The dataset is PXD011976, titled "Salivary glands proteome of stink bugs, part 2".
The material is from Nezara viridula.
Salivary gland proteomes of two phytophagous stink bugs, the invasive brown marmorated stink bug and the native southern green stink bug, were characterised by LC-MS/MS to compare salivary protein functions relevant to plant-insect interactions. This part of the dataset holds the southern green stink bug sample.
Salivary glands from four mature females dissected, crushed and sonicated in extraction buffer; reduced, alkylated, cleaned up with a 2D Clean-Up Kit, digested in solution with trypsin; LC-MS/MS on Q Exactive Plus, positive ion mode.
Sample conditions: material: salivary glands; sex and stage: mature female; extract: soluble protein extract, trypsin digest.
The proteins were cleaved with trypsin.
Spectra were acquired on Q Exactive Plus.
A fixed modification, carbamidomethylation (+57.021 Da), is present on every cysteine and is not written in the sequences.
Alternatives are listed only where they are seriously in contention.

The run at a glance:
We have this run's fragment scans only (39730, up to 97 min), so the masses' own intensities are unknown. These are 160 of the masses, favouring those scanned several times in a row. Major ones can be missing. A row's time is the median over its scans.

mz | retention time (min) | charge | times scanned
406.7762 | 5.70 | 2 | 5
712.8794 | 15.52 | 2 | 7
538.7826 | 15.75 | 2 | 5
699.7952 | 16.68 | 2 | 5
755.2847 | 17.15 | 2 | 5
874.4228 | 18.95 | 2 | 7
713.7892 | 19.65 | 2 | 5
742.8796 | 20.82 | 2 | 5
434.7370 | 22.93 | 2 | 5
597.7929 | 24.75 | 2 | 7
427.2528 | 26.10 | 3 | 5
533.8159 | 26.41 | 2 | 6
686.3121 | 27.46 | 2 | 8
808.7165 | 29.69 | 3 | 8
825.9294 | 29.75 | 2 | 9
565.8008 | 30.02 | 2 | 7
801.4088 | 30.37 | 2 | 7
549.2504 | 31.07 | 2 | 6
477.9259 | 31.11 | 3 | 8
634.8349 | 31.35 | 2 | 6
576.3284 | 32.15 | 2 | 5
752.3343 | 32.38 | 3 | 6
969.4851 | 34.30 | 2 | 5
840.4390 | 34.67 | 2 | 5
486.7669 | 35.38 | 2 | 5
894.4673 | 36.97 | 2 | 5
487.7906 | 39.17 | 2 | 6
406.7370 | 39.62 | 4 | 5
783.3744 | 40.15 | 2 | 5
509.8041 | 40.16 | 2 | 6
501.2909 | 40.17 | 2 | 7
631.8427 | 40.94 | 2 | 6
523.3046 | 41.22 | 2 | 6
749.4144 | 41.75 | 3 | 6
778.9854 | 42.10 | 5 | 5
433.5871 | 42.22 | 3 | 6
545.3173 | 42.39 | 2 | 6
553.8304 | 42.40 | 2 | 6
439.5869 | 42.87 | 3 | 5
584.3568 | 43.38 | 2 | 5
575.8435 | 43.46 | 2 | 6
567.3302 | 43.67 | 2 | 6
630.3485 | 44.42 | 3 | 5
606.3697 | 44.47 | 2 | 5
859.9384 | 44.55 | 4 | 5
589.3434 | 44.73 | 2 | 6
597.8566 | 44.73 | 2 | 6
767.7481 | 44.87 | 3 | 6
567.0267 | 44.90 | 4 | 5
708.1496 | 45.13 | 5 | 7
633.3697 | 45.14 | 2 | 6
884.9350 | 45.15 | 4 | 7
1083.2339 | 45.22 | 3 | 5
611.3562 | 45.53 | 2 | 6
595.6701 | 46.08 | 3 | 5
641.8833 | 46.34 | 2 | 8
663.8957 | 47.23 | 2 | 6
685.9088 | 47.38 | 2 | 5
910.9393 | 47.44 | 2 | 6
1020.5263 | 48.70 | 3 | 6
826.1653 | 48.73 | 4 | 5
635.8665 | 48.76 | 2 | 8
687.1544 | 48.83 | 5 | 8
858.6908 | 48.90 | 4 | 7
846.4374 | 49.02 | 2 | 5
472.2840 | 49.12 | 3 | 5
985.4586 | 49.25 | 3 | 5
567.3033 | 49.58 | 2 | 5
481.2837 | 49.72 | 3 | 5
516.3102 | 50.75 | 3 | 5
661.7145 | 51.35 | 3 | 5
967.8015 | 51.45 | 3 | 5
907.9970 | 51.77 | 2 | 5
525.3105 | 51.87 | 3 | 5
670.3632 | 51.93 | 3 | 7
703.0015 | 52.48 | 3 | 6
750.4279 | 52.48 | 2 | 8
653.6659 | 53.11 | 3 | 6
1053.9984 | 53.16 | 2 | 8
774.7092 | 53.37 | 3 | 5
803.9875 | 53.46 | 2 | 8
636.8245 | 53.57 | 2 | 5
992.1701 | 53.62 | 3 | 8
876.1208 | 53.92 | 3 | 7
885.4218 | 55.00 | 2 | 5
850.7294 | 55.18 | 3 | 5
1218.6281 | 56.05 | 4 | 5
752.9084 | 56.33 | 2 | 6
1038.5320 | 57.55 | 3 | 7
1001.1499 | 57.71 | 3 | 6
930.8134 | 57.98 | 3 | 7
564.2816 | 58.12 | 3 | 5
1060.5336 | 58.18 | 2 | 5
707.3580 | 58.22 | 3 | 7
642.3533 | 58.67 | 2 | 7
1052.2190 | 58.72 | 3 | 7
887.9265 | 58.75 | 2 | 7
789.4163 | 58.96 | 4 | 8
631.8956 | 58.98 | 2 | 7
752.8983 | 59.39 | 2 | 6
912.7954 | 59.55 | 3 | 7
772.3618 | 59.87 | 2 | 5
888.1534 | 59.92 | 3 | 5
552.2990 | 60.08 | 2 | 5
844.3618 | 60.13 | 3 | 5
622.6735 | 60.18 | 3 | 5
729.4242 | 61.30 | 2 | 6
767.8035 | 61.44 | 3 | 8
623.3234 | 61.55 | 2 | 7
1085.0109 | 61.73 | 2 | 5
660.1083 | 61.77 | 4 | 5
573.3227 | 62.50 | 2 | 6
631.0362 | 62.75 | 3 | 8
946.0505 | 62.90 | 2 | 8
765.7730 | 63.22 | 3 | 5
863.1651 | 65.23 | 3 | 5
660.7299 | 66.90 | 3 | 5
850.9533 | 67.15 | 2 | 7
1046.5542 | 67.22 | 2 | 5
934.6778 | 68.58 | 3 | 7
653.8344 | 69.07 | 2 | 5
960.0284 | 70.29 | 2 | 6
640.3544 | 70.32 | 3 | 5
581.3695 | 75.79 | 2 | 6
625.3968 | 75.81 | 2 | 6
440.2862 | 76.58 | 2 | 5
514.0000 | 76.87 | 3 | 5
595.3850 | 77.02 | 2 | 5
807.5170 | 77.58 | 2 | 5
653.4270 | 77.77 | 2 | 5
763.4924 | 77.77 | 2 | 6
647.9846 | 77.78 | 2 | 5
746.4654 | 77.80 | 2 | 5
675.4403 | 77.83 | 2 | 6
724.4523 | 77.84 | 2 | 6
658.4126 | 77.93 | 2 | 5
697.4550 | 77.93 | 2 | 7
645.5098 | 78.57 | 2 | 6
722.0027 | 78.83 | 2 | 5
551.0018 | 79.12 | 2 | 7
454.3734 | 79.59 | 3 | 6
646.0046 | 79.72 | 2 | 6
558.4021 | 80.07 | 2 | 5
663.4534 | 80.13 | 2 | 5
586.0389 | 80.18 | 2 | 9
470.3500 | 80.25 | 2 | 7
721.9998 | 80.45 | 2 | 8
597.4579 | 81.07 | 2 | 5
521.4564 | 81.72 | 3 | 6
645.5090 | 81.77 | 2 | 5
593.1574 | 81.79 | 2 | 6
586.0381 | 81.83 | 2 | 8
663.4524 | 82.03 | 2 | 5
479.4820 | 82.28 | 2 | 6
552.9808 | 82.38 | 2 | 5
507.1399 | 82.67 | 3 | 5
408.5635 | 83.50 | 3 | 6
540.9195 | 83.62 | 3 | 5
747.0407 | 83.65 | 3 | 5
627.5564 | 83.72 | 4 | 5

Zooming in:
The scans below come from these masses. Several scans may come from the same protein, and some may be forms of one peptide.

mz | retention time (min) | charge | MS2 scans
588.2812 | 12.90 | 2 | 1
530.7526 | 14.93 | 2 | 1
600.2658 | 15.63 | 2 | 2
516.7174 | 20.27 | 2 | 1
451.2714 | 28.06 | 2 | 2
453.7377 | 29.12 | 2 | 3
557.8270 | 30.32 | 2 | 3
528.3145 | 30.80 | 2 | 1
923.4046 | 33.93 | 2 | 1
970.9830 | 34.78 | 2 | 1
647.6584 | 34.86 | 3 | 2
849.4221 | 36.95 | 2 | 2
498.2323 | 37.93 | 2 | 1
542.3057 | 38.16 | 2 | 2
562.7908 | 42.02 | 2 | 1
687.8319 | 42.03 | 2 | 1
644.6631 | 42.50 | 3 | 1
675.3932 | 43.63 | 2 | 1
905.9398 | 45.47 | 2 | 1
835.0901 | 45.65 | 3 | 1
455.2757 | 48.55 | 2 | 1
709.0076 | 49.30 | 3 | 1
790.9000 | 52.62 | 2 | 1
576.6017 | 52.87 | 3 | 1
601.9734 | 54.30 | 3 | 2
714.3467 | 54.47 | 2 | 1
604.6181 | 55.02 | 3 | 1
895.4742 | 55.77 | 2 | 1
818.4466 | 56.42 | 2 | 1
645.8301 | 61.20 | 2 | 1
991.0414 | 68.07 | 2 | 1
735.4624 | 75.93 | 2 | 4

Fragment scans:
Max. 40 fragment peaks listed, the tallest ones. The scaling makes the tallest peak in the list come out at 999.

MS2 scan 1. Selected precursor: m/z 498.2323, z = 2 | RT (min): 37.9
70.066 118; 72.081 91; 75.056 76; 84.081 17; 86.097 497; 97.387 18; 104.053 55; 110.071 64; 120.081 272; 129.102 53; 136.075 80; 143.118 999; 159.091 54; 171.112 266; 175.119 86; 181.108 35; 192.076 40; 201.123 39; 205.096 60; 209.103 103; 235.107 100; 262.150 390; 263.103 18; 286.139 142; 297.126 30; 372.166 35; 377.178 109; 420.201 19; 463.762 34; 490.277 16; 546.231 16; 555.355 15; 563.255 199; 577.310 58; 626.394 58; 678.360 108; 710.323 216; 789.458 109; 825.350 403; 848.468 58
Fragment annotation: y1 = 175.119, y2 = 262.150, y3 = 377.178, y4 = 563.255, y5 = 710.323, y6 = 825.350, b2 = 171.112, b3 = 286.139, y4-NH3 = 546.231, a2 = 143.118, internal DF-CO = 235.107, internal DF = 263.103, immonium L/I = 86.097, immonium F = 120.081, immonium W = 159.091
Call: GIDFWDSR
Confidence: very high, 99%
Other candidates: none close

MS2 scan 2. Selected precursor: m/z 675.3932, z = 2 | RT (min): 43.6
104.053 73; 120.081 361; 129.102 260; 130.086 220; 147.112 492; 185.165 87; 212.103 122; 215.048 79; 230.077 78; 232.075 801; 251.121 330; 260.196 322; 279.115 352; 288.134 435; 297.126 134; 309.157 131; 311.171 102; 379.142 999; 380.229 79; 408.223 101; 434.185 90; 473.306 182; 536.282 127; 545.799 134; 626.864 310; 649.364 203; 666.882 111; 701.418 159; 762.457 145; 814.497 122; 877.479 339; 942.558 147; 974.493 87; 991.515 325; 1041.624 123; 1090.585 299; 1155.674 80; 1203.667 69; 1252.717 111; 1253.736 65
Fragment annotation: y1 = 147.112, y2 = 260.196, y4 = 473.306, y6 = 701.418, y7 = 814.497, y8 = 942.558, y9 = 1041.624, y10 = 1155.674, y11 = 1252.717, y11²⁺ = 626.864, b3 = 309.157, b4 = 408.223, b5 = 536.282, b6 = 649.364, b7 = 762.457, b8 = 877.479, b9 = 991.515, b10 = 1090.585, b11 = 1203.667, y1-H2O = 129.102, y1-NH3 = 130.086, b9-NH3 = 974.493, a4 = 380.229, prec-NH3²⁺ = 666.882, internal PN = 212.103, internal DN = 230.077, internal PNV = 311.171
Call: PPNVQILDNVLK
Confidence: very high, 99%
Other candidates: none close

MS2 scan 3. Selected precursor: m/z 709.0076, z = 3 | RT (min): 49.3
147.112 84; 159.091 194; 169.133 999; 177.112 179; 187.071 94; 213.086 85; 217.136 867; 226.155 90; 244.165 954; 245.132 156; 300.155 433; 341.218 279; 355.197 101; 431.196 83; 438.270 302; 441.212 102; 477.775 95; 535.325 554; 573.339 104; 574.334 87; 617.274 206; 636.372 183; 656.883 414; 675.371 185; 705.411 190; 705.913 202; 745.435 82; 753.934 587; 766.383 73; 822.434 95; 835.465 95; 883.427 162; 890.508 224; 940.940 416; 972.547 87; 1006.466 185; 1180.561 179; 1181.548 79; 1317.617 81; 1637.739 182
Fragment annotation: y1 = 147.112, y2 = 244.165, y7 = 675.371, y8 = 822.434, y11 = 1180.561, y12 = 1317.617, y14²⁺ = 766.383, y16²⁺ = 883.427, y17²⁺ = 940.940, y18²⁺ = 1006.466, b2 = 245.132, y2-H2O = 226.155, a2 = 217.136, immonium W = 159.091
Call: LMDSFLTHGDWFTSSGVPK
Confidence: very high, 99%
Other candidates: none close

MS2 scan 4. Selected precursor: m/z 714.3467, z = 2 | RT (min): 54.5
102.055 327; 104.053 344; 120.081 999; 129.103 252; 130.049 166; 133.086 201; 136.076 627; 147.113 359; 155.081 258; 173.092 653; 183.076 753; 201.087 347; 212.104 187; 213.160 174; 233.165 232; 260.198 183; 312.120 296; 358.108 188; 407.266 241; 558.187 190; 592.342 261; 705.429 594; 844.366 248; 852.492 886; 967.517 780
Fragment annotation: y1 = 147.113, y2 = 260.198, y3 = 407.266, y5 = 592.342, y6 = 705.429, y7 = 852.492, y8 = 967.517, b2 = 201.087, y1-H2O = 129.103, b2-H2O = 183.076, b3-H2O = 312.120, b5-H2O = 558.187, a1 = 102.055, a2 = 173.092, immonium M = 104.053, immonium F = 120.081
Call: EAEMDFINAFIK
Confidence: very high, 99%
Other candidates: none close

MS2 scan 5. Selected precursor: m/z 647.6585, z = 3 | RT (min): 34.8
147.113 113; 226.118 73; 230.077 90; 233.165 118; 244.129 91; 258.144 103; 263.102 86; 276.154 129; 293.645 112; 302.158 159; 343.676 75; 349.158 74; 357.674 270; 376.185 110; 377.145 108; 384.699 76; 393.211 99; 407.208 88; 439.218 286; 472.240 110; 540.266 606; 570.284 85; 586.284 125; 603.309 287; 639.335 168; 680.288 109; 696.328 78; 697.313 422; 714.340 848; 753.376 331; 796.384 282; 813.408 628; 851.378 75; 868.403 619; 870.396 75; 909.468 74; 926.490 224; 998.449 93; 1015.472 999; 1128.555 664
Fragment annotation: y1 = 147.113, y2 = 276.154, y3 = 439.218, y4 = 540.266, y5 = 639.335, y6 = 753.376, y7 = 868.403, y8 = 1015.472, y9 = 1128.555, b2 = 244.129, b4 = 472.240, b5 = 586.284, b5²⁺ = 293.645, b6 = 714.340, b6²⁺ = 357.674, b7 = 813.408, b7²⁺ = 407.208, b8 = 926.490, y2-H2O = 258.144, y7-NH3 = 851.378, y8-NH3 = 998.449, b2-H2O = 226.118, b6-H2O = 696.328, b6-NH3 = 697.313, b6-NH3²⁺ = 349.158, b7-NH3 = 796.384, b8-NH3 = 909.468, internal DN = 230.077, internal FD = 263.102, internal LFD = 376.185, internal FDN = 377.145
Call: DKLDNQVLFDNVTYEK
Confidence: very high, 99%
Other candidates: none close

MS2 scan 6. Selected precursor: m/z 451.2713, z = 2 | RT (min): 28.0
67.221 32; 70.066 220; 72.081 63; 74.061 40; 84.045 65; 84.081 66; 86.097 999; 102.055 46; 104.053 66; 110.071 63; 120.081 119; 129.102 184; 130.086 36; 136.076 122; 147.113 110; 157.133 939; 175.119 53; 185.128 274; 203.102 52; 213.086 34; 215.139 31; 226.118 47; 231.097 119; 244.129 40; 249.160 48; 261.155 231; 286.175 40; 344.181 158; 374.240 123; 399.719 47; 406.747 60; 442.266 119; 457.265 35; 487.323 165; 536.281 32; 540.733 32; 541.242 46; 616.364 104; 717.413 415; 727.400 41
Fragment annotation: y1 = 147.113, y2 = 261.155, y3 = 374.240, y4 = 487.323, y5 = 616.364, y6 = 717.413, b2 = 185.128, b3 = 286.175, y1-H2O = 129.102, y1-NH3 = 130.086, y2-NH3 = 244.129, y7-H2O²⁺ = 406.747, a2 = 157.133, prec-H2O²⁺ = 442.266, internal TE-CO = 203.102, internal TE-H2O = 213.086, internal LT = 215.139, internal TE = 231.097, internal LTE = 344.181, internal LTEL = 457.265, immonium T = 74.061, immonium E-H2O = 84.045, immonium K-NH3 = 84.081, immonium L/I = 86.097, immonium E = 102.055
Call: ALTELLNK
Confidence: very high, 99%
Other candidates: none close

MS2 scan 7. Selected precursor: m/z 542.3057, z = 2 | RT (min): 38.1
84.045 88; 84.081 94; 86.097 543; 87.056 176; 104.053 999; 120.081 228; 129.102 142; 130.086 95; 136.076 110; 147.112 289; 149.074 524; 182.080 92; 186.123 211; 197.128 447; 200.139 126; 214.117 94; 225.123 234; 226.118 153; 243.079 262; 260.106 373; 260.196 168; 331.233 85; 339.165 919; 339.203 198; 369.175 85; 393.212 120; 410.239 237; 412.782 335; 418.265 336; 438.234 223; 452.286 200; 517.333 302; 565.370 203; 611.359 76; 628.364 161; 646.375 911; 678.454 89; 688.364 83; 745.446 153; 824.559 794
Fragment annotation: nothing assigned
Call: no peptide assigned

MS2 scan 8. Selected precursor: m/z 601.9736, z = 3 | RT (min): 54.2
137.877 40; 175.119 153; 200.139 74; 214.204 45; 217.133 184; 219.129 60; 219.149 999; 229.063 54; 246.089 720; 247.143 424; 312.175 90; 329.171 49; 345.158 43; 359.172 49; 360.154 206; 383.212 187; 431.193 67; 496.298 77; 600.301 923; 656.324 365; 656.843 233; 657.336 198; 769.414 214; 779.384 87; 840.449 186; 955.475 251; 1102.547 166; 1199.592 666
Fragment annotation: y1 = 175.119, y2 = 312.175, y3 = 383.212, y4 = 496.298, y5 = 656.324, y6 = 769.414, y7 = 840.449, y8 = 955.475, y9 = 1102.547, y10 = 1199.592, y10²⁺ = 600.301, y11²⁺ = 656.843, y13²⁺ = 779.384, b2 = 247.143, a2 = 219.149, internal MN = 246.089, internal VMN = 345.158, internal MNL = 359.172, internal PFD = 360.154, internal PFDA = 431.193
Call: FVMNLPFDALCIAHR
Confidence: very high, 99%
Other candidates: none close

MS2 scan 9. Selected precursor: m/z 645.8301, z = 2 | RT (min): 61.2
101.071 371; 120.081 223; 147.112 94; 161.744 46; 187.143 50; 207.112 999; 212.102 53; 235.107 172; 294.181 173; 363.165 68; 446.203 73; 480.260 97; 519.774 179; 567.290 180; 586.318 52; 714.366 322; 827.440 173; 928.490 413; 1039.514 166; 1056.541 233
Fragment annotation: y1 = 147.112, y2 = 294.181, y3 = 480.260, y4 = 567.290, y5 = 714.366, y6 = 827.440, y7 = 928.490, y8 = 1056.541, b2 = 235.107, b3 = 363.165, y8-NH3 = 1039.514, y8-H2O²⁺ = 519.774, b4-H2O = 446.203, a2 = 207.112, immonium Q = 101.071, immonium F = 120.081
Call: SFQTLFSWFK
Confidence: very high, 99%
Other candidates: none close

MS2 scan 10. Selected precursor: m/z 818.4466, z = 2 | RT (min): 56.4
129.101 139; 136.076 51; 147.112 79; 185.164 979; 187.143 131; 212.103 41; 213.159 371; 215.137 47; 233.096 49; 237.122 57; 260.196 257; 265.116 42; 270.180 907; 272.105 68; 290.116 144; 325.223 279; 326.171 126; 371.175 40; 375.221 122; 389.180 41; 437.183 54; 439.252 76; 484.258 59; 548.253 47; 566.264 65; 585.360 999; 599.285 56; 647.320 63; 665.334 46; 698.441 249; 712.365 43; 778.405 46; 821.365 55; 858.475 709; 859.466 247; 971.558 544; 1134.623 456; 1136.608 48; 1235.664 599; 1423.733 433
Fragment annotation: y1 = 147.112, y2 = 260.196, y3 = 375.221, y5 = 585.360, y6 = 698.441, y7 = 858.475, y8 = 971.558, y9 = 1134.623, y10 = 1235.664, y12 = 1423.733, y12²⁺ = 712.365, b2 = 213.159, b3 = 270.180, b6 = 665.334, b7 = 778.405, y1-H2O = 129.101, b5-H2O = 484.258, b6-H2O = 647.320, a2 = 185.164, internal MT = 233.096, internal TY-CO = 237.122, internal TY = 265.116, internal GMT-H2O = 272.105, internal GMT = 290.116, internal PLD = 326.171, internal CLP = 371.175, internal YIC = 437.183, internal LPLD = 439.252, immonium Y = 136.076
Call: LVGMTYICLPLDLK
Confidence: very high, 99%
Other candidates: none close

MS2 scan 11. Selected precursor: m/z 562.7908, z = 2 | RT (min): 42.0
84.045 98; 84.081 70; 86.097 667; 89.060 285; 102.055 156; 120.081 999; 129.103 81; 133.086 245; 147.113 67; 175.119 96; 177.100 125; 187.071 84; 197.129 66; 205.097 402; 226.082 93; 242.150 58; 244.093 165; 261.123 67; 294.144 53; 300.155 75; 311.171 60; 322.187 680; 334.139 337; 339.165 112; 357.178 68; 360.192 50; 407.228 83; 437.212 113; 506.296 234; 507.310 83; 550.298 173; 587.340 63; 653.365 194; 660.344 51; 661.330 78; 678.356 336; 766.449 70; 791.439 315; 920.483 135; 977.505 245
Fragment annotation: y1 = 175.119, y2 = 322.187, y3 = 437.212, y4 = 550.298, y5 = 678.356, y6 = 791.439, y7 = 920.483, y8 = 977.505, b2 = 205.097, b3 = 334.139, y5-H2O = 660.344, y5-NH3 = 661.330, a2 = 177.100, internal GE = 187.071, internal LQ = 242.150, internal GEL = 300.155, immonium E-H2O = 84.045, immonium L/I = 86.097, immonium E = 102.055, immonium F = 120.081
Call: FGELQLDFR
Confidence: very high, 99%
Other candidates: none close
Another precursor seems to contribute: ENLIFPYVK (2+), giving y1 = 147.113, b2 = 244.093, b3 = 357.178, y4 = 506.296, y5 = 653.365, y6 = 766.449

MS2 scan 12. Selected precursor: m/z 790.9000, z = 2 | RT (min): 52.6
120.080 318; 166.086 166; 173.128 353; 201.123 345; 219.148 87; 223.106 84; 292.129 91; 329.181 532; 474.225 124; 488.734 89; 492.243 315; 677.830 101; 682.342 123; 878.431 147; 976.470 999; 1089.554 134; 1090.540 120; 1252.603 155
Fragment annotation: y8 = 976.470, y8²⁺ = 488.734, y9 = 1089.554, y10 = 1252.603, b2 = 201.123, b3 = 329.181, b4 = 492.243, y11-NH3²⁺ = 682.342, a2 = 173.128, internal QY = 292.129
Call: SIQYLPTMGWAWK
Confidence: high, 90%
Other candidates: none close

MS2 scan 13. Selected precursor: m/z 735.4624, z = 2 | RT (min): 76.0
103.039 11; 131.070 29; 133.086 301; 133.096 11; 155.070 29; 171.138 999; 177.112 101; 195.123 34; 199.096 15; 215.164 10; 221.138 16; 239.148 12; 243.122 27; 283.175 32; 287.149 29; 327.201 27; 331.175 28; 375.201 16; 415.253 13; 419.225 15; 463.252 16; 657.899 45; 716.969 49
Fragment annotation: nothing assigned
Call: unassigned

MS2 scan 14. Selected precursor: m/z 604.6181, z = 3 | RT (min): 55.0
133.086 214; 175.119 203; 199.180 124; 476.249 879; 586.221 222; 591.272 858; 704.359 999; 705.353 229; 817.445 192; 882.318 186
Fragment annotation: y1 = 175.119, y4 = 476.249, y5 = 591.272, y6 = 704.359, y7 = 817.445, b7 = 882.318, b5-H2O = 586.221
Call: EMDEVYDLLIDTAER
Confidence: high, 90%
Other candidates: none close

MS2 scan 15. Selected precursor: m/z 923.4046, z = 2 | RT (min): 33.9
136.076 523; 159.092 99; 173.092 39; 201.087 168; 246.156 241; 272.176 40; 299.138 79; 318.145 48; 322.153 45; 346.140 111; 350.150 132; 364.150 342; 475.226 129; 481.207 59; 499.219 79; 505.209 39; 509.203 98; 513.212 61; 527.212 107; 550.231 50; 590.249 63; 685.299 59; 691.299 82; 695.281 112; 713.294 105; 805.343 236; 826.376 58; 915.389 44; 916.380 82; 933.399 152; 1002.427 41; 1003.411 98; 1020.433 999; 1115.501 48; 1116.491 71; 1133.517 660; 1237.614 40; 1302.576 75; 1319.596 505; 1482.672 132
Fragment annotation: y2 = 246.156, y4 = 475.226, y5 = 590.249, y6 = 691.299, y7 = 805.343, y8 = 933.399, y9 = 1020.433, y10 = 1133.517, y11 = 1319.596, y12 = 1482.672, b2 = 201.087, b3 = 364.150, b4 = 527.212, b5 = 713.294, b6 = 826.376, y8-H2O = 915.389, y8-NH3 = 916.380, y9-H2O = 1002.427, y9-NH3 = 1003.411, y10-H2O = 1115.501, y10-NH3 = 1116.491, y11-NH3 = 1302.576, b3-H2O = 346.140, b4-H2O = 509.203, b5-H2O = 695.281, a2 = 173.092, a4 = 499.219, a5 = 685.299, internal YW-CO = 322.153, internal YW = 350.150, internal YYW = 513.212, immonium Y = 136.076, immonium W = 159.092
Call: EAYYWLSQNTDNDAR
Confidence: very high, 99%
Other candidates: none close

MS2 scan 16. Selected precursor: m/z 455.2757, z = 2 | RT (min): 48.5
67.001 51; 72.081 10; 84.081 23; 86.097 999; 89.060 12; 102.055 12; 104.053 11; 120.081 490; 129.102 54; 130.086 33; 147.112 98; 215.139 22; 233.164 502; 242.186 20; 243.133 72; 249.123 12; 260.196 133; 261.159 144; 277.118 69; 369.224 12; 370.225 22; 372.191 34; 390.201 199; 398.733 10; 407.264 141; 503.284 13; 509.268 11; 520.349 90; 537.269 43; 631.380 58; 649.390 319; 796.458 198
Fragment annotation: y1 = 147.112, y2 = 260.196, y3 = 407.264, y4 = 520.349, y5 = 649.390, y6 = 796.458, y6²⁺ = 398.733, b2 = 261.159, b3 = 390.201, b4 = 503.284, y1-H2O = 129.102, y1-NH3 = 130.086, y2-H2O = 242.186, y5-H2O = 631.380, b3-H2O = 372.191, a2 = 233.164, internal EI-CO = 215.139, internal EI = 243.133, internal FE-CO = 249.123, internal FE = 277.118, internal FEIF = 537.269, immonium K-NH3 = 84.081, immonium L/I = 86.097, immonium E = 102.055, immonium F = 120.081
Call: LFEIFLK
Confidence: very high, 99%
Other candidates: none close

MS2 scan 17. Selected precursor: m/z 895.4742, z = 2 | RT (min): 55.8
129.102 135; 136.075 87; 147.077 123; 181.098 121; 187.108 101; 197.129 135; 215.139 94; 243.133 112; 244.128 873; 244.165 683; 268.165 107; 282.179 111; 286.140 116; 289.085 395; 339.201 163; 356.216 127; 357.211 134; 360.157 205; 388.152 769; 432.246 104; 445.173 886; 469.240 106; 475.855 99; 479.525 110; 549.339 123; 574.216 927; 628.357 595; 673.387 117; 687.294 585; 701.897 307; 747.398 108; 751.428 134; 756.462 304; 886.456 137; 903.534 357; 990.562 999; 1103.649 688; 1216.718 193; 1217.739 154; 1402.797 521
Fragment annotation: y2 = 244.165, y4 = 432.246, y6 = 628.357, y7 = 756.462, y8 = 903.534, y9 = 990.562, y10 = 1103.649, y11 = 1216.718, y12²⁺ = 673.387, y13 = 1402.797, y13²⁺ = 701.897, y14²⁺ = 751.428, b2 = 289.085, b3 = 388.152, b4 = 445.173, b5 = 574.216, b6 = 687.294, y1-H2O = 129.102, a3 = 360.157, prec-H2O²⁺ = 886.456, internal VS = 187.108, internal PV = 197.129, internal EL-CO = 215.139, internal EL = 243.133, internal VGE = 286.140, internal ELL = 356.216
Call: [+42.0106]-MDVGELLSFKPVSTPK
Confidence: very high, 99%
Other candidates: none close

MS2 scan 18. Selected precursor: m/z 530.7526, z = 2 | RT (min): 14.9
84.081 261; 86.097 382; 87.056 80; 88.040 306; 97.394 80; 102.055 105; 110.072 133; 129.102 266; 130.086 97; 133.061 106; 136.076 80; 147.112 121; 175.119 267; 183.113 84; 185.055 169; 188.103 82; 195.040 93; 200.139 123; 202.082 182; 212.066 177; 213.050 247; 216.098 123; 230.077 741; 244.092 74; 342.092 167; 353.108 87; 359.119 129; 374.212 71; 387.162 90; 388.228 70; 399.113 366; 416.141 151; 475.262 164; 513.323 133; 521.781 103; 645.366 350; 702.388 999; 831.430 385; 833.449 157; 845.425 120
Fragment annotation: y1 = 175.119, y3 = 388.228, y4 = 475.262, y6 = 645.366, y7 = 702.388, y8 = 831.430, b2 = 230.077, b3 = 359.119, b4 = 416.141, b2-H2O = 212.066, b2-NH3 = 213.050, b3-NH3 = 342.092, b4-NH3 = 399.113, a1 = 88.040, a2 = 202.082, internal NE-CO = 216.098, internal NE = 244.092, immonium L/I = 86.097, immonium N = 87.056, immonium E = 102.055
Call: DNEGLGSNVR
Confidence: very high, 99%
Other candidates: none close

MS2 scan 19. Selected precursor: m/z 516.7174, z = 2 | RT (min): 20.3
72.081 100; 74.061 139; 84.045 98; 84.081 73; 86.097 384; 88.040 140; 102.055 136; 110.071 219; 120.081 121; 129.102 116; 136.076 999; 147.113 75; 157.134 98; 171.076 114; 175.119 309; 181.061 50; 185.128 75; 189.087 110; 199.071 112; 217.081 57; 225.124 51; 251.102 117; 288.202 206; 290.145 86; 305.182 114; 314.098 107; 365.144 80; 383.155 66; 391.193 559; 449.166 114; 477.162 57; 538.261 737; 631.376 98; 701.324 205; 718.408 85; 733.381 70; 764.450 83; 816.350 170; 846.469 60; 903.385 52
Fragment annotation: y1 = 175.119, y2 = 290.145, y3 = 391.193, y4 = 538.261, y5 = 701.324, y6 = 816.350, y7 = 903.385, b2 = 217.081, b2-H2O = 199.071, b3-H2O = 314.098, b4-H2O = 477.162, a1 = 102.055, a2 = 189.087, immonium T = 74.061, immonium E-H2O = 84.045, immonium D = 88.040, immonium F = 120.081, immonium Y = 136.076
Call: ESDYFTDR
Confidence: very high, 99%
Other candidates: none close

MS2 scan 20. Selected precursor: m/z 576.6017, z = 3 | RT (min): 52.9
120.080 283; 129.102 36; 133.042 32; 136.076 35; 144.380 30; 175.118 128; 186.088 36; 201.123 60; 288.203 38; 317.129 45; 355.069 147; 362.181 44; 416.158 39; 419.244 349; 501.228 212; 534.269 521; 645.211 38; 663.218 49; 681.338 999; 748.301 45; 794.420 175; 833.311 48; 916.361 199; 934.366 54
Fragment annotation: y1 = 175.118, y2 = 288.203, y3 = 419.244, y4 = 534.269, y5 = 681.338, y6 = 794.420, b3 = 416.158, b5 = 663.218, b8 = 934.366, b5-H2O = 645.211, b8-H2O = 916.361, immonium F = 120.080, immonium C(cam) = 133.042, immonium Y = 136.076
Call: YDHSCLGTIFDMLR
Confidence: very high, 99%
Other candidates: none close

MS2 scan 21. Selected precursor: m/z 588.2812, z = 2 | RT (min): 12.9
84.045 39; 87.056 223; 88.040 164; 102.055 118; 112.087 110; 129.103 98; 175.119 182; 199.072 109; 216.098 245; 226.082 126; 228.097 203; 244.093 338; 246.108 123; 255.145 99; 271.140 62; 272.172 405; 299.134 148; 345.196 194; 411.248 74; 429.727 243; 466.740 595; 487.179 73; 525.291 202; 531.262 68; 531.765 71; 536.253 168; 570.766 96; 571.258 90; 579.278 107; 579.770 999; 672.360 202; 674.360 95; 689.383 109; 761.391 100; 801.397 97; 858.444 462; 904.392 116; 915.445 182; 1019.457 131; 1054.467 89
Fragment annotation: y1 = 175.119, y2 = 272.172, y5 = 689.383, y5²⁺ = 345.196, y7²⁺ = 466.740, y8²⁺ = 531.262, b2 = 244.093, b4 = 487.179, b7 = 904.392, y2-NH3 = 255.145, y3-NH3 = 411.248, y4-NH3 = 525.291, y5-NH3 = 672.360, y6-NH3 = 801.397, y7-NH3 = 915.445, b2-H2O = 226.082, a1 = 87.056, a2 = 216.098, prec-H2O²⁺ = 579.278, prec-NH3²⁺ = 579.770, immonium E-H2O = 84.045, immonium E = 102.055, immonium R-NH3 = 112.087, y8²⁺ 13C = 531.765
Call: NENEFNRPR
Confidence: very high, 99%
Other candidates: none close
Another precursor seems to contribute: SGTAPSGSGIANR (2+), giving b3 = 246.108, y7 = 674.360, y8 = 761.391, y9 = 858.444

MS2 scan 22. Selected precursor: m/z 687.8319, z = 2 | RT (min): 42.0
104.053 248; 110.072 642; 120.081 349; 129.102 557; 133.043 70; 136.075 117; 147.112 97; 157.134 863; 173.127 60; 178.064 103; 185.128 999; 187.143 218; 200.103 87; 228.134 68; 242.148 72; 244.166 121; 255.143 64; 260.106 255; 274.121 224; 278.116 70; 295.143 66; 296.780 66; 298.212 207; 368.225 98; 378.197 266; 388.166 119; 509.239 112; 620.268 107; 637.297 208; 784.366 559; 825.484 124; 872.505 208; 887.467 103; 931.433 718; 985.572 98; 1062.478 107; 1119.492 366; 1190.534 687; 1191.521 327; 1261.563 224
Fragment annotation: y1 = 147.112, y4 = 378.197, y5 = 509.239, y6 = 637.297, y7 = 784.366, y8 = 931.433, y9 = 1062.478, y10 = 1119.492, y11 = 1190.534, y12 = 1261.563, b2 = 185.128, y1-H2O = 129.102, y6-NH3 = 620.268, a2 = 157.134, internal AAG = 200.103, internal QM = 260.106, internal FF = 295.143, immonium M = 104.053, immonium F = 120.081
Call: IAAGMFFQMGSSK
Confidence: very high, 99%
Other candidates: none close

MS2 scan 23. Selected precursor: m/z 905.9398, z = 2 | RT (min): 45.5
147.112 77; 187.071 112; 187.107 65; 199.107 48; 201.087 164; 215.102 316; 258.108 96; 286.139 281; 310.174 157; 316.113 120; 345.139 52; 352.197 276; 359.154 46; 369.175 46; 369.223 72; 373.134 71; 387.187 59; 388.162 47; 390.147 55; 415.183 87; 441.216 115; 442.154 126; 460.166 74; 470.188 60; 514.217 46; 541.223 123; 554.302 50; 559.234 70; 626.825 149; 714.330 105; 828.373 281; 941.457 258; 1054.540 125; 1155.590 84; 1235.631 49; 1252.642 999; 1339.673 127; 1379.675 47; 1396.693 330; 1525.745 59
Fragment annotation: y1 = 147.112, y2 = 310.174, y3 = 441.216, y4 = 554.302, y5 = 714.330, y6 = 828.373, y7 = 941.457, y8 = 1054.540, y9 = 1155.590, y10 = 1252.642, y10²⁺ = 626.825, y11 = 1339.673, y12 = 1396.693, y13 = 1525.745, b2 = 215.102, b3 = 286.139, b4 = 415.183, b6 = 559.234, y12-NH3 = 1379.675, b6-H2O = 541.223, a2 = 187.107, a4 = 387.187, internal DA = 187.071, internal PT = 199.107, internal AE = 201.087, internal AEG = 258.108, internal DAE = 316.113, internal AEGS = 345.139, internal DAEG = 373.134, internal LNC = 388.162
Call: VDAEGSPTLLNCLMYK
Confidence: very high, 99%
Other candidates: none close

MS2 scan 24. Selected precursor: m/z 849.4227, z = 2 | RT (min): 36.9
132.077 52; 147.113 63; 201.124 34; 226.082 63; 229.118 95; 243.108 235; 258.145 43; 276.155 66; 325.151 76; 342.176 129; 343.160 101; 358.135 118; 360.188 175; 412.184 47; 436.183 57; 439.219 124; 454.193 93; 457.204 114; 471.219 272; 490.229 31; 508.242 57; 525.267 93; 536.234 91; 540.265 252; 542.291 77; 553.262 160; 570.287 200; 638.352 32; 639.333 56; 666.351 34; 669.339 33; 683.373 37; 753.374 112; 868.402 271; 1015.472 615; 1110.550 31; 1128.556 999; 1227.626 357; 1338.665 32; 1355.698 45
Against scan 5, this peptide measures about 243.12 Da lighter. Shared peaks include that scan's y2, y3, y4, y5, y6, y7, y8 and y9. Shifted by that mass: that scan's b4 to 229.118 (b2 here), b5 to 343.160 (b3 here), b6 to 471.219 (b4 here), b7 to 570.287 (b5 here), b8 to 683.373 (b6 here).
Fragment annotation: y1 = 147.113, y2 = 276.155, y3 = 439.219, y4 = 540.265, y5 = 639.333, y6 = 753.374, y7 = 868.402, y8 = 1015.472, y8²⁺ = 508.242, y9 = 1128.556, y10 = 1227.626, b2 = 229.118, b3 = 343.160, b4 = 471.219, b5 = 570.287, b6 = 683.373, y2-H2O = 258.145, y9-H2O = 1110.550, y11-NH3 = 1338.665, y11-H2O²⁺ = 669.339, b3-H2O = 325.151, b4-NH3 = 454.193, b5-NH3 = 553.262, b6-NH3 = 666.351, a2 = 201.124, a5 = 542.291, internal NQ = 243.108, internal NQV = 342.176, internal DNQ = 358.135, internal DNQV = 457.204, internal LFDN = 490.229
Call: LDNQVLFDNVTYEK
Confidence: very high, 99%
Other candidates: none close

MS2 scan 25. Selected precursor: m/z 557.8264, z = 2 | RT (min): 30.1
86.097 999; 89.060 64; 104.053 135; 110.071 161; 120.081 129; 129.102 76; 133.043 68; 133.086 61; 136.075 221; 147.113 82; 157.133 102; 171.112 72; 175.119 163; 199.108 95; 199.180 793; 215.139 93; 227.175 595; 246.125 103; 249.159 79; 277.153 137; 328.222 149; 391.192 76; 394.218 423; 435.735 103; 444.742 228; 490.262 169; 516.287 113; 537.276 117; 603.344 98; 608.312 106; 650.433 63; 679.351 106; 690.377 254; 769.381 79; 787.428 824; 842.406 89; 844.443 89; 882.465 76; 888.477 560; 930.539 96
Fragment annotation: y1 = 175.119, y3 = 391.192, y4 = 490.262, y5 = 603.344, y6 = 690.377, y7 = 787.428, y7²⁺ = 394.218, y8 = 888.477, y8²⁺ = 444.742, b2 = 227.175, b3 = 328.222, y8-H2O²⁺ = 435.735, a2 = 199.180, internal TP-CO = 171.112, internal TP = 199.108, internal IT = 215.139, immonium L/I = 86.097
Call: LITPSIVSER
Confidence: very high, 99%
Other candidates: none close

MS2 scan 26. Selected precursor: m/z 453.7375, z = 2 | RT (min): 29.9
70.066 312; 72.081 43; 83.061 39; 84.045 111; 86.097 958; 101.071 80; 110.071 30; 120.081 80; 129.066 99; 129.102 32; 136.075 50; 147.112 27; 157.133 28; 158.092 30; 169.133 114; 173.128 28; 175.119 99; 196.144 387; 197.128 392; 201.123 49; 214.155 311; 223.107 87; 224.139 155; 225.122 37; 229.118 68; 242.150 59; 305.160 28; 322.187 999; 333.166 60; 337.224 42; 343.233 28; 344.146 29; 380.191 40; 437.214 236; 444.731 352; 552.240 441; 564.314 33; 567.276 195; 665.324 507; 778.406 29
Fragment annotation: y1 = 175.119, y2 = 322.187, y3 = 437.214, y4 = 552.240, y5 = 665.324, y5²⁺ = 333.166, y6 = 778.406, b2 = 242.150, y1-NH3 = 158.092, y2-NH3 = 305.160, b2-H2O = 224.139, b2-NH3 = 225.122, b3-H2O = 337.224, b5-H2O = 567.276, a1 = 101.071, a2 = 214.155, prec-H2O²⁺ = 444.731, internal LD-CO = 201.123, internal LD = 229.118, internal LDD = 344.146, immonium Q-NH3 = 84.045, immonium L/I = 86.097, immonium F = 120.081
Call: QILDDFR
Confidence: very high, 99%
Other candidates: none close

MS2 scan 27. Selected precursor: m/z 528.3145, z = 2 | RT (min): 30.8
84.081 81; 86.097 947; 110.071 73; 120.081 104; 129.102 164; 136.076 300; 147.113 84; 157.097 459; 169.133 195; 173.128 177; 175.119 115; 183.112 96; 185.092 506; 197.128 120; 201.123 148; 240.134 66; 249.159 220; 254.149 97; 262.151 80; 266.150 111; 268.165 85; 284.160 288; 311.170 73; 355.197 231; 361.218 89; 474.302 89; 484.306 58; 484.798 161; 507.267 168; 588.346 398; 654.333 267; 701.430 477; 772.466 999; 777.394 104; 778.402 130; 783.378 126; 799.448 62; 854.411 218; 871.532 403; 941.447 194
Fragment annotation: y1 = 175.119, y2 = 262.151, y3 = 361.218, y4 = 474.302, y5 = 588.346, y6 = 701.430, y7 = 772.466, y8 = 871.532, y9²⁺ = 484.798, b2 = 185.092, b3 = 284.160, b4 = 355.197, b3-H2O = 266.150, a2 = 157.097, internal PV-CO = 169.133, internal PV = 197.128, internal PVA = 268.165, immonium L/I = 86.097
Call: SPVALNLVSR
Confidence: very high, 99%
Other candidates: none close
Another precursor seems to contribute: LSAEFGQFR (2+), giving b2 = 201.123, y4 = 507.267, y5 = 654.333, y6 = 783.378, y7 = 854.411, y8 = 941.447

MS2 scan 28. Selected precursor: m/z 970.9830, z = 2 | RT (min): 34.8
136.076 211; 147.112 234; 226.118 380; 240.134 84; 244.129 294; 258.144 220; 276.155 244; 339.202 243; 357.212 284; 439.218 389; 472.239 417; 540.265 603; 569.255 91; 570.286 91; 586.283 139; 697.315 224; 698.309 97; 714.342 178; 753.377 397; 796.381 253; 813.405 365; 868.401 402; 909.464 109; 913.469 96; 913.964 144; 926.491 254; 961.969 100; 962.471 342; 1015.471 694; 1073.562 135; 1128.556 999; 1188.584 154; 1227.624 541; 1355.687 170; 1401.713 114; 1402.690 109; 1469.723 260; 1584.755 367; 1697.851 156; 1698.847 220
Same neutral mass as scan 5, in a different charge state and at about the same time. Recurring here: that scan's y1, y2, y3, y4, y6, y7, y8 and y9.
Fragment annotation: y1 = 147.112, y2 = 276.155, y3 = 439.218, y4 = 540.265, y6 = 753.377, y7 = 868.401, y8 = 1015.471, y9 = 1128.556, y10 = 1227.624, y11 = 1355.687, y12 = 1469.723, y13 = 1584.755, y15²⁺ = 913.469, b2 = 244.129, b3 = 357.212, b4 = 472.239, b5 = 586.283, b6 = 714.342, b7 = 813.405, b8 = 926.491, b9 = 1073.562, b10 = 1188.584, y2-H2O = 258.144, b2-H2O = 226.118, b3-H2O = 339.202, b5-NH3 = 569.255, b6-NH3 = 697.315, b7-NH3 = 796.381, b8-NH3 = 909.464, prec-H2O²⁺ = 961.969, prec-NH3²⁺ = 962.471, immonium Y = 136.076, y15²⁺ 13C = 913.964
Call: DKLDNQVLFDNVTYEK
Confidence: very high, 99%
Other candidates: none close

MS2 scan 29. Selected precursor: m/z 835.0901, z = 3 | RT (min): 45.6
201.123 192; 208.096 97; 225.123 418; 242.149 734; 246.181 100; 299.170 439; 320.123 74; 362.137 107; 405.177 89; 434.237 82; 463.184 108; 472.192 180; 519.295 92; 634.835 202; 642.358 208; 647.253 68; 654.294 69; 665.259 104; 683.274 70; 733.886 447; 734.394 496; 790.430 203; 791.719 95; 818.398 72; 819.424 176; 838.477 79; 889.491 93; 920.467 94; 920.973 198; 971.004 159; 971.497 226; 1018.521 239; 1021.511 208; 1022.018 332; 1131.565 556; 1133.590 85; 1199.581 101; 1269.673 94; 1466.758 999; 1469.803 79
Fragment annotation: y2 = 246.181, y4 = 519.295, y7 = 889.491, y8 = 1018.521, y10²⁺ = 634.835, y12 = 1466.758, y12²⁺ = 733.886, y13²⁺ = 790.430, y15²⁺ = 920.467, y16²⁺ = 971.004, y17²⁺ = 1021.511, y19²⁺ = 1131.565, b2 = 242.149, b3 = 299.170, b2-NH3 = 225.123, internal TME = 362.137, internal TTME = 463.184, y12²⁺ 13C = 734.394, y15²⁺ 13C = 920.973, y16²⁺ 13C = 971.497, y17²⁺ 13C = 1022.018
Call: LQGYTTMEIPTHLEIQECLVK
Confidence: very high, 99%
Other candidates: none close

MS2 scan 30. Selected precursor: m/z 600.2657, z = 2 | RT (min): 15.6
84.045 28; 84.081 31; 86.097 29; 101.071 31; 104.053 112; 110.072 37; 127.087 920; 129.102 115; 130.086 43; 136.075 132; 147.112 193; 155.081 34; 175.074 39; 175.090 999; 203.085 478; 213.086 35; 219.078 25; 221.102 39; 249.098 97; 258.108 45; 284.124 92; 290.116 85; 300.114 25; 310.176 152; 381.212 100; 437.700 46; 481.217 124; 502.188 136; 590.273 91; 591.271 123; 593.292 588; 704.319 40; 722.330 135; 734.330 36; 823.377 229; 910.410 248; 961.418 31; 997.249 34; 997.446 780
Fragment annotation: y1 = 147.112, y2 = 310.176, y3 = 381.212, y5 = 593.292, y6 = 722.330, y7 = 823.377, y8 = 910.410, y9 = 997.446, b2 = 203.085, b3 = 290.116, y1-H2O = 129.102, y1-NH3 = 130.086, y6-H2O = 704.319, a2 = 175.090, internal PD = 213.086, internal MS = 219.078, internal PDA = 284.124, immonium E-H2O = 84.045, immonium K-NH3 = 84.081, immonium M = 104.053, immonium Y = 136.075
Call: AMSSTEPDAYK
Confidence: very high, 99%
Other candidates: none close

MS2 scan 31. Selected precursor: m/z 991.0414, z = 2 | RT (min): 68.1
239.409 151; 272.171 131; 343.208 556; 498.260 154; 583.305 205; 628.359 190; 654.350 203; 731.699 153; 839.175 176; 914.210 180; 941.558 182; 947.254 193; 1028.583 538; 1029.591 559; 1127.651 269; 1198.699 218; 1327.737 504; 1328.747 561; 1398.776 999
Fragment annotation: y2 = 272.171, y3 = 343.208, y5 = 628.359, y8 = 941.558, y9 = 1028.583, y10 = 1127.651, y11 = 1198.699, y12 = 1327.737, y13 = 1398.776, b6 = 583.305, b7 = 654.350, internal PSIAE = 498.260, y9 13C = 1029.591, y12 13C = 1328.747
Call: GLDPSIAEAVSSLLWVAPR
Confidence: very high, 99%
Other candidates: none close

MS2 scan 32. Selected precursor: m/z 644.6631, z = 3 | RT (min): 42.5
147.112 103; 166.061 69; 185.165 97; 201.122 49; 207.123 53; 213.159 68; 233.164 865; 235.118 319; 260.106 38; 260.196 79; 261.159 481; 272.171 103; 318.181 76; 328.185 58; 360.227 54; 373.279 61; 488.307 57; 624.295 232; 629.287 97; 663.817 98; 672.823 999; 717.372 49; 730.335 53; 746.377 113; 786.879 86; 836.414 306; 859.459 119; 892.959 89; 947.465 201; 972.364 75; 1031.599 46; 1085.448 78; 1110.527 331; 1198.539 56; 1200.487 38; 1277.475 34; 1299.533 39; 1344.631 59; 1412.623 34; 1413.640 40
Fragment annotation: y1 = 147.112, y2 = 260.196, y3 = 373.279, y4 = 488.307, y6 = 717.372, y8 = 947.465, y9 = 1110.527, y10²⁺ = 624.295, y11 = 1344.631, y11²⁺ = 672.823, y12²⁺ = 730.335, y13²⁺ = 786.879, y14²⁺ = 836.414, y15²⁺ = 892.959, b2 = 261.159, b3 = 360.227, y11-H2O²⁺ = 663.817, a2 = 233.164, internal LV-CO = 185.165, internal PH-CO = 207.123, internal LV = 213.159, internal PH = 235.118, internal VLD = 328.185
Call: FLVLDPHYTENDDLIK
Confidence: very high, 99%
Other candidates: none close

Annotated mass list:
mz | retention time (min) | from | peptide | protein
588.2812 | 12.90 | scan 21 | NENEFNRPR | dolichyl-diphosphooligosaccharide--protein glycotransferase (A0A9P0MS63)
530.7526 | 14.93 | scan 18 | DNEGLGSNVR | dolichyl-diphosphooligosaccharide--protein glycotransferase (A0A9P0MS63)
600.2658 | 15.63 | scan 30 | AMSSTEPDAYK | dolichyl-diphosphooligosaccharide--protein glycotransferase (A0A9P0MS63)
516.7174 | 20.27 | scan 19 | ESDYFTDR | dolichyl-diphosphooligosaccharide--protein glycotransferase (A0A9P0MS63)
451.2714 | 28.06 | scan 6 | ALTELLNK | 40S ribosomal protein S25 (A0A9P0MS52)
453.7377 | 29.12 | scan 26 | QILDDFR | dolichyl-diphosphooligosaccharide--protein glycotransferase (A0A9P0MS63)
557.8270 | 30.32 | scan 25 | LITPSIVSER | 40S ribosomal protein S25 (A0A9P0MS52)
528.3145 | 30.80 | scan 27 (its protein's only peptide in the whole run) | SPVALNLVSR | Growth hormone-inducible transmembrane protein (A0A9P0H7J3) (rests on one peptide)
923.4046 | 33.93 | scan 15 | EAYYWLSQNTDNDAR | dolichyl-diphosphooligosaccharide--protein glycotransferase (A0A9P0MS63)
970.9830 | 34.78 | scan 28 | DKLDNQVLFDNVTYEK | 40S ribosomal protein S25 (A0A9P0MS52)
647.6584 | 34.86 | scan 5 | DKLDNQVLFDNVTYEK | 40S ribosomal protein S25 (A0A9P0MS52)
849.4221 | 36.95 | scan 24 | LDNQVLFDNVTYEK | 40S ribosomal protein S25 (A0A9P0MS52)
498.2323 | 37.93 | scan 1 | GIDFWDSR | Ufm1-specific protease 2 (A0A9P0H2B9)
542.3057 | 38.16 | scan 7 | no label | -
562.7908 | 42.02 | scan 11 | FGELQLDFR | dolichyl-diphosphooligosaccharide--protein glycotransferase (A0A9P0MS63)
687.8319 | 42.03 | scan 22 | IAAGMFFQMGSSK | Ufm1-specific protease 2 (A0A9P0H2B9)
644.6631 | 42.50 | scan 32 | FLVLDPHYTENDDLIK | Ufm1-specific protease 2 (A0A9P0H2B9)
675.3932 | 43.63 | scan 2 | PPNVQILDNVLK | Ufm1-specific protease 2 (A0A9P0H2B9)
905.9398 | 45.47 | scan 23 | VDAEGSPTLLNCLMYK | dolichyl-diphosphooligosaccharide--protein glycotransferase (A0A9P0MS63)
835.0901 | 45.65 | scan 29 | LQGYTTMEIPTHLEIQECLVK | Ufm1-specific protease 2 (A0A9P0H2B9)
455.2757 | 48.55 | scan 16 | LFEIFLK | dolichyl-diphosphooligosaccharide--protein glycotransferase (A0A9P0MS63)
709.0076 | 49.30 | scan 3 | LMDSFLTHGDWFTSSGVPK | Phospholipid/glycerol acyltransferase domain-containing protein (A0A9P0E5A1)
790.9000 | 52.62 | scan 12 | SIQYLPTMGWAWK | Phospholipid/glycerol acyltransferase domain-containing protein (A0A9P0E5A1)
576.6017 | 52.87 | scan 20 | YDHSCLGTIFDMLR | Ufm1-specific protease 2 (A0A9P0H2B9)
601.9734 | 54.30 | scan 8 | FVMNLPFDALCIAHR | Ufm1-specific protease 2 (A0A9P0H2B9)
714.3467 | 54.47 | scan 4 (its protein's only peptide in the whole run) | EAEMDFINAFIK | Alanyl-transfer RNA synthetases family profile domain-containing protein (A0A9P0HBV2) (rests on one peptide)
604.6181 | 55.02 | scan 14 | EMDEVYDLLIDTAER | Ufm1-specific protease 2 (A0A9P0H2B9)
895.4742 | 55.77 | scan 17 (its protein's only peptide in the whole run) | [+42.0106]-MDVGELLSFKPVSTPK | Beta-catenin-like protein 1 (A0A9P0HIS2) (rests on one peptide)
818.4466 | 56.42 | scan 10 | LVGMTYICLPLDLK | Ufm1-specific protease 2 (A0A9P0H2B9)
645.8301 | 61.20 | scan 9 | SFQTLFSWFK | Ufm1-specific protease 2 (A0A9P0H2B9)
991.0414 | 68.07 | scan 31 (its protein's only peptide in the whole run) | GLDPSIAEAVSSLLWVAPR | IST1 homolog (A0A9P0GYV0) (rests on one peptide)
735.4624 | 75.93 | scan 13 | probably a PEG-type polymer or detergent, in a series 44.026 Da apart in neutral mass | -

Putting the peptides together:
- Scans 1, 2, 8, 9, 10, 14, 20, 22, 29 and 32: 10 peptides of Ufm1-specific protease 2 (NEZAVI_LOCUS3342, A0A9P0H2B9). These scans cover residues 2-13, 143-156, 171-183, 193-206, 261-275, 278-292, 426-456, 542-557 and 568-575 of its 589 residues.
- Scans 3 and 12: 2 peptides of Phospholipid/glycerol acyltransferase domain-containing protein (NEZAVI_LOCUS221, A0A9P0E5A1). These scans cover residues 128-140 and 289-307 of its 399 residues.
- Scans 5, 6, 24, 25 and 28: 4 peptides of 40S ribosomal protein S25 (NEZAVI_LOCUS9837, A0A9P0MS52). These scans cover residues 10-25, 35-44 and 55-62 of its 93 residues.
- Scans 11, 15, 16, 18, 19, 21, 23, 26 and 30: 9 peptides of dolichyl-diphosphooligosaccharide--protein glycotransferase (NEZAVI_LOCUS9864, A0A9P0MS63). These scans cover residues 422-428, 468-477, 520-541, 578-588, 633-640, 645-660, 666-674 and 715-723 of its 765 residues.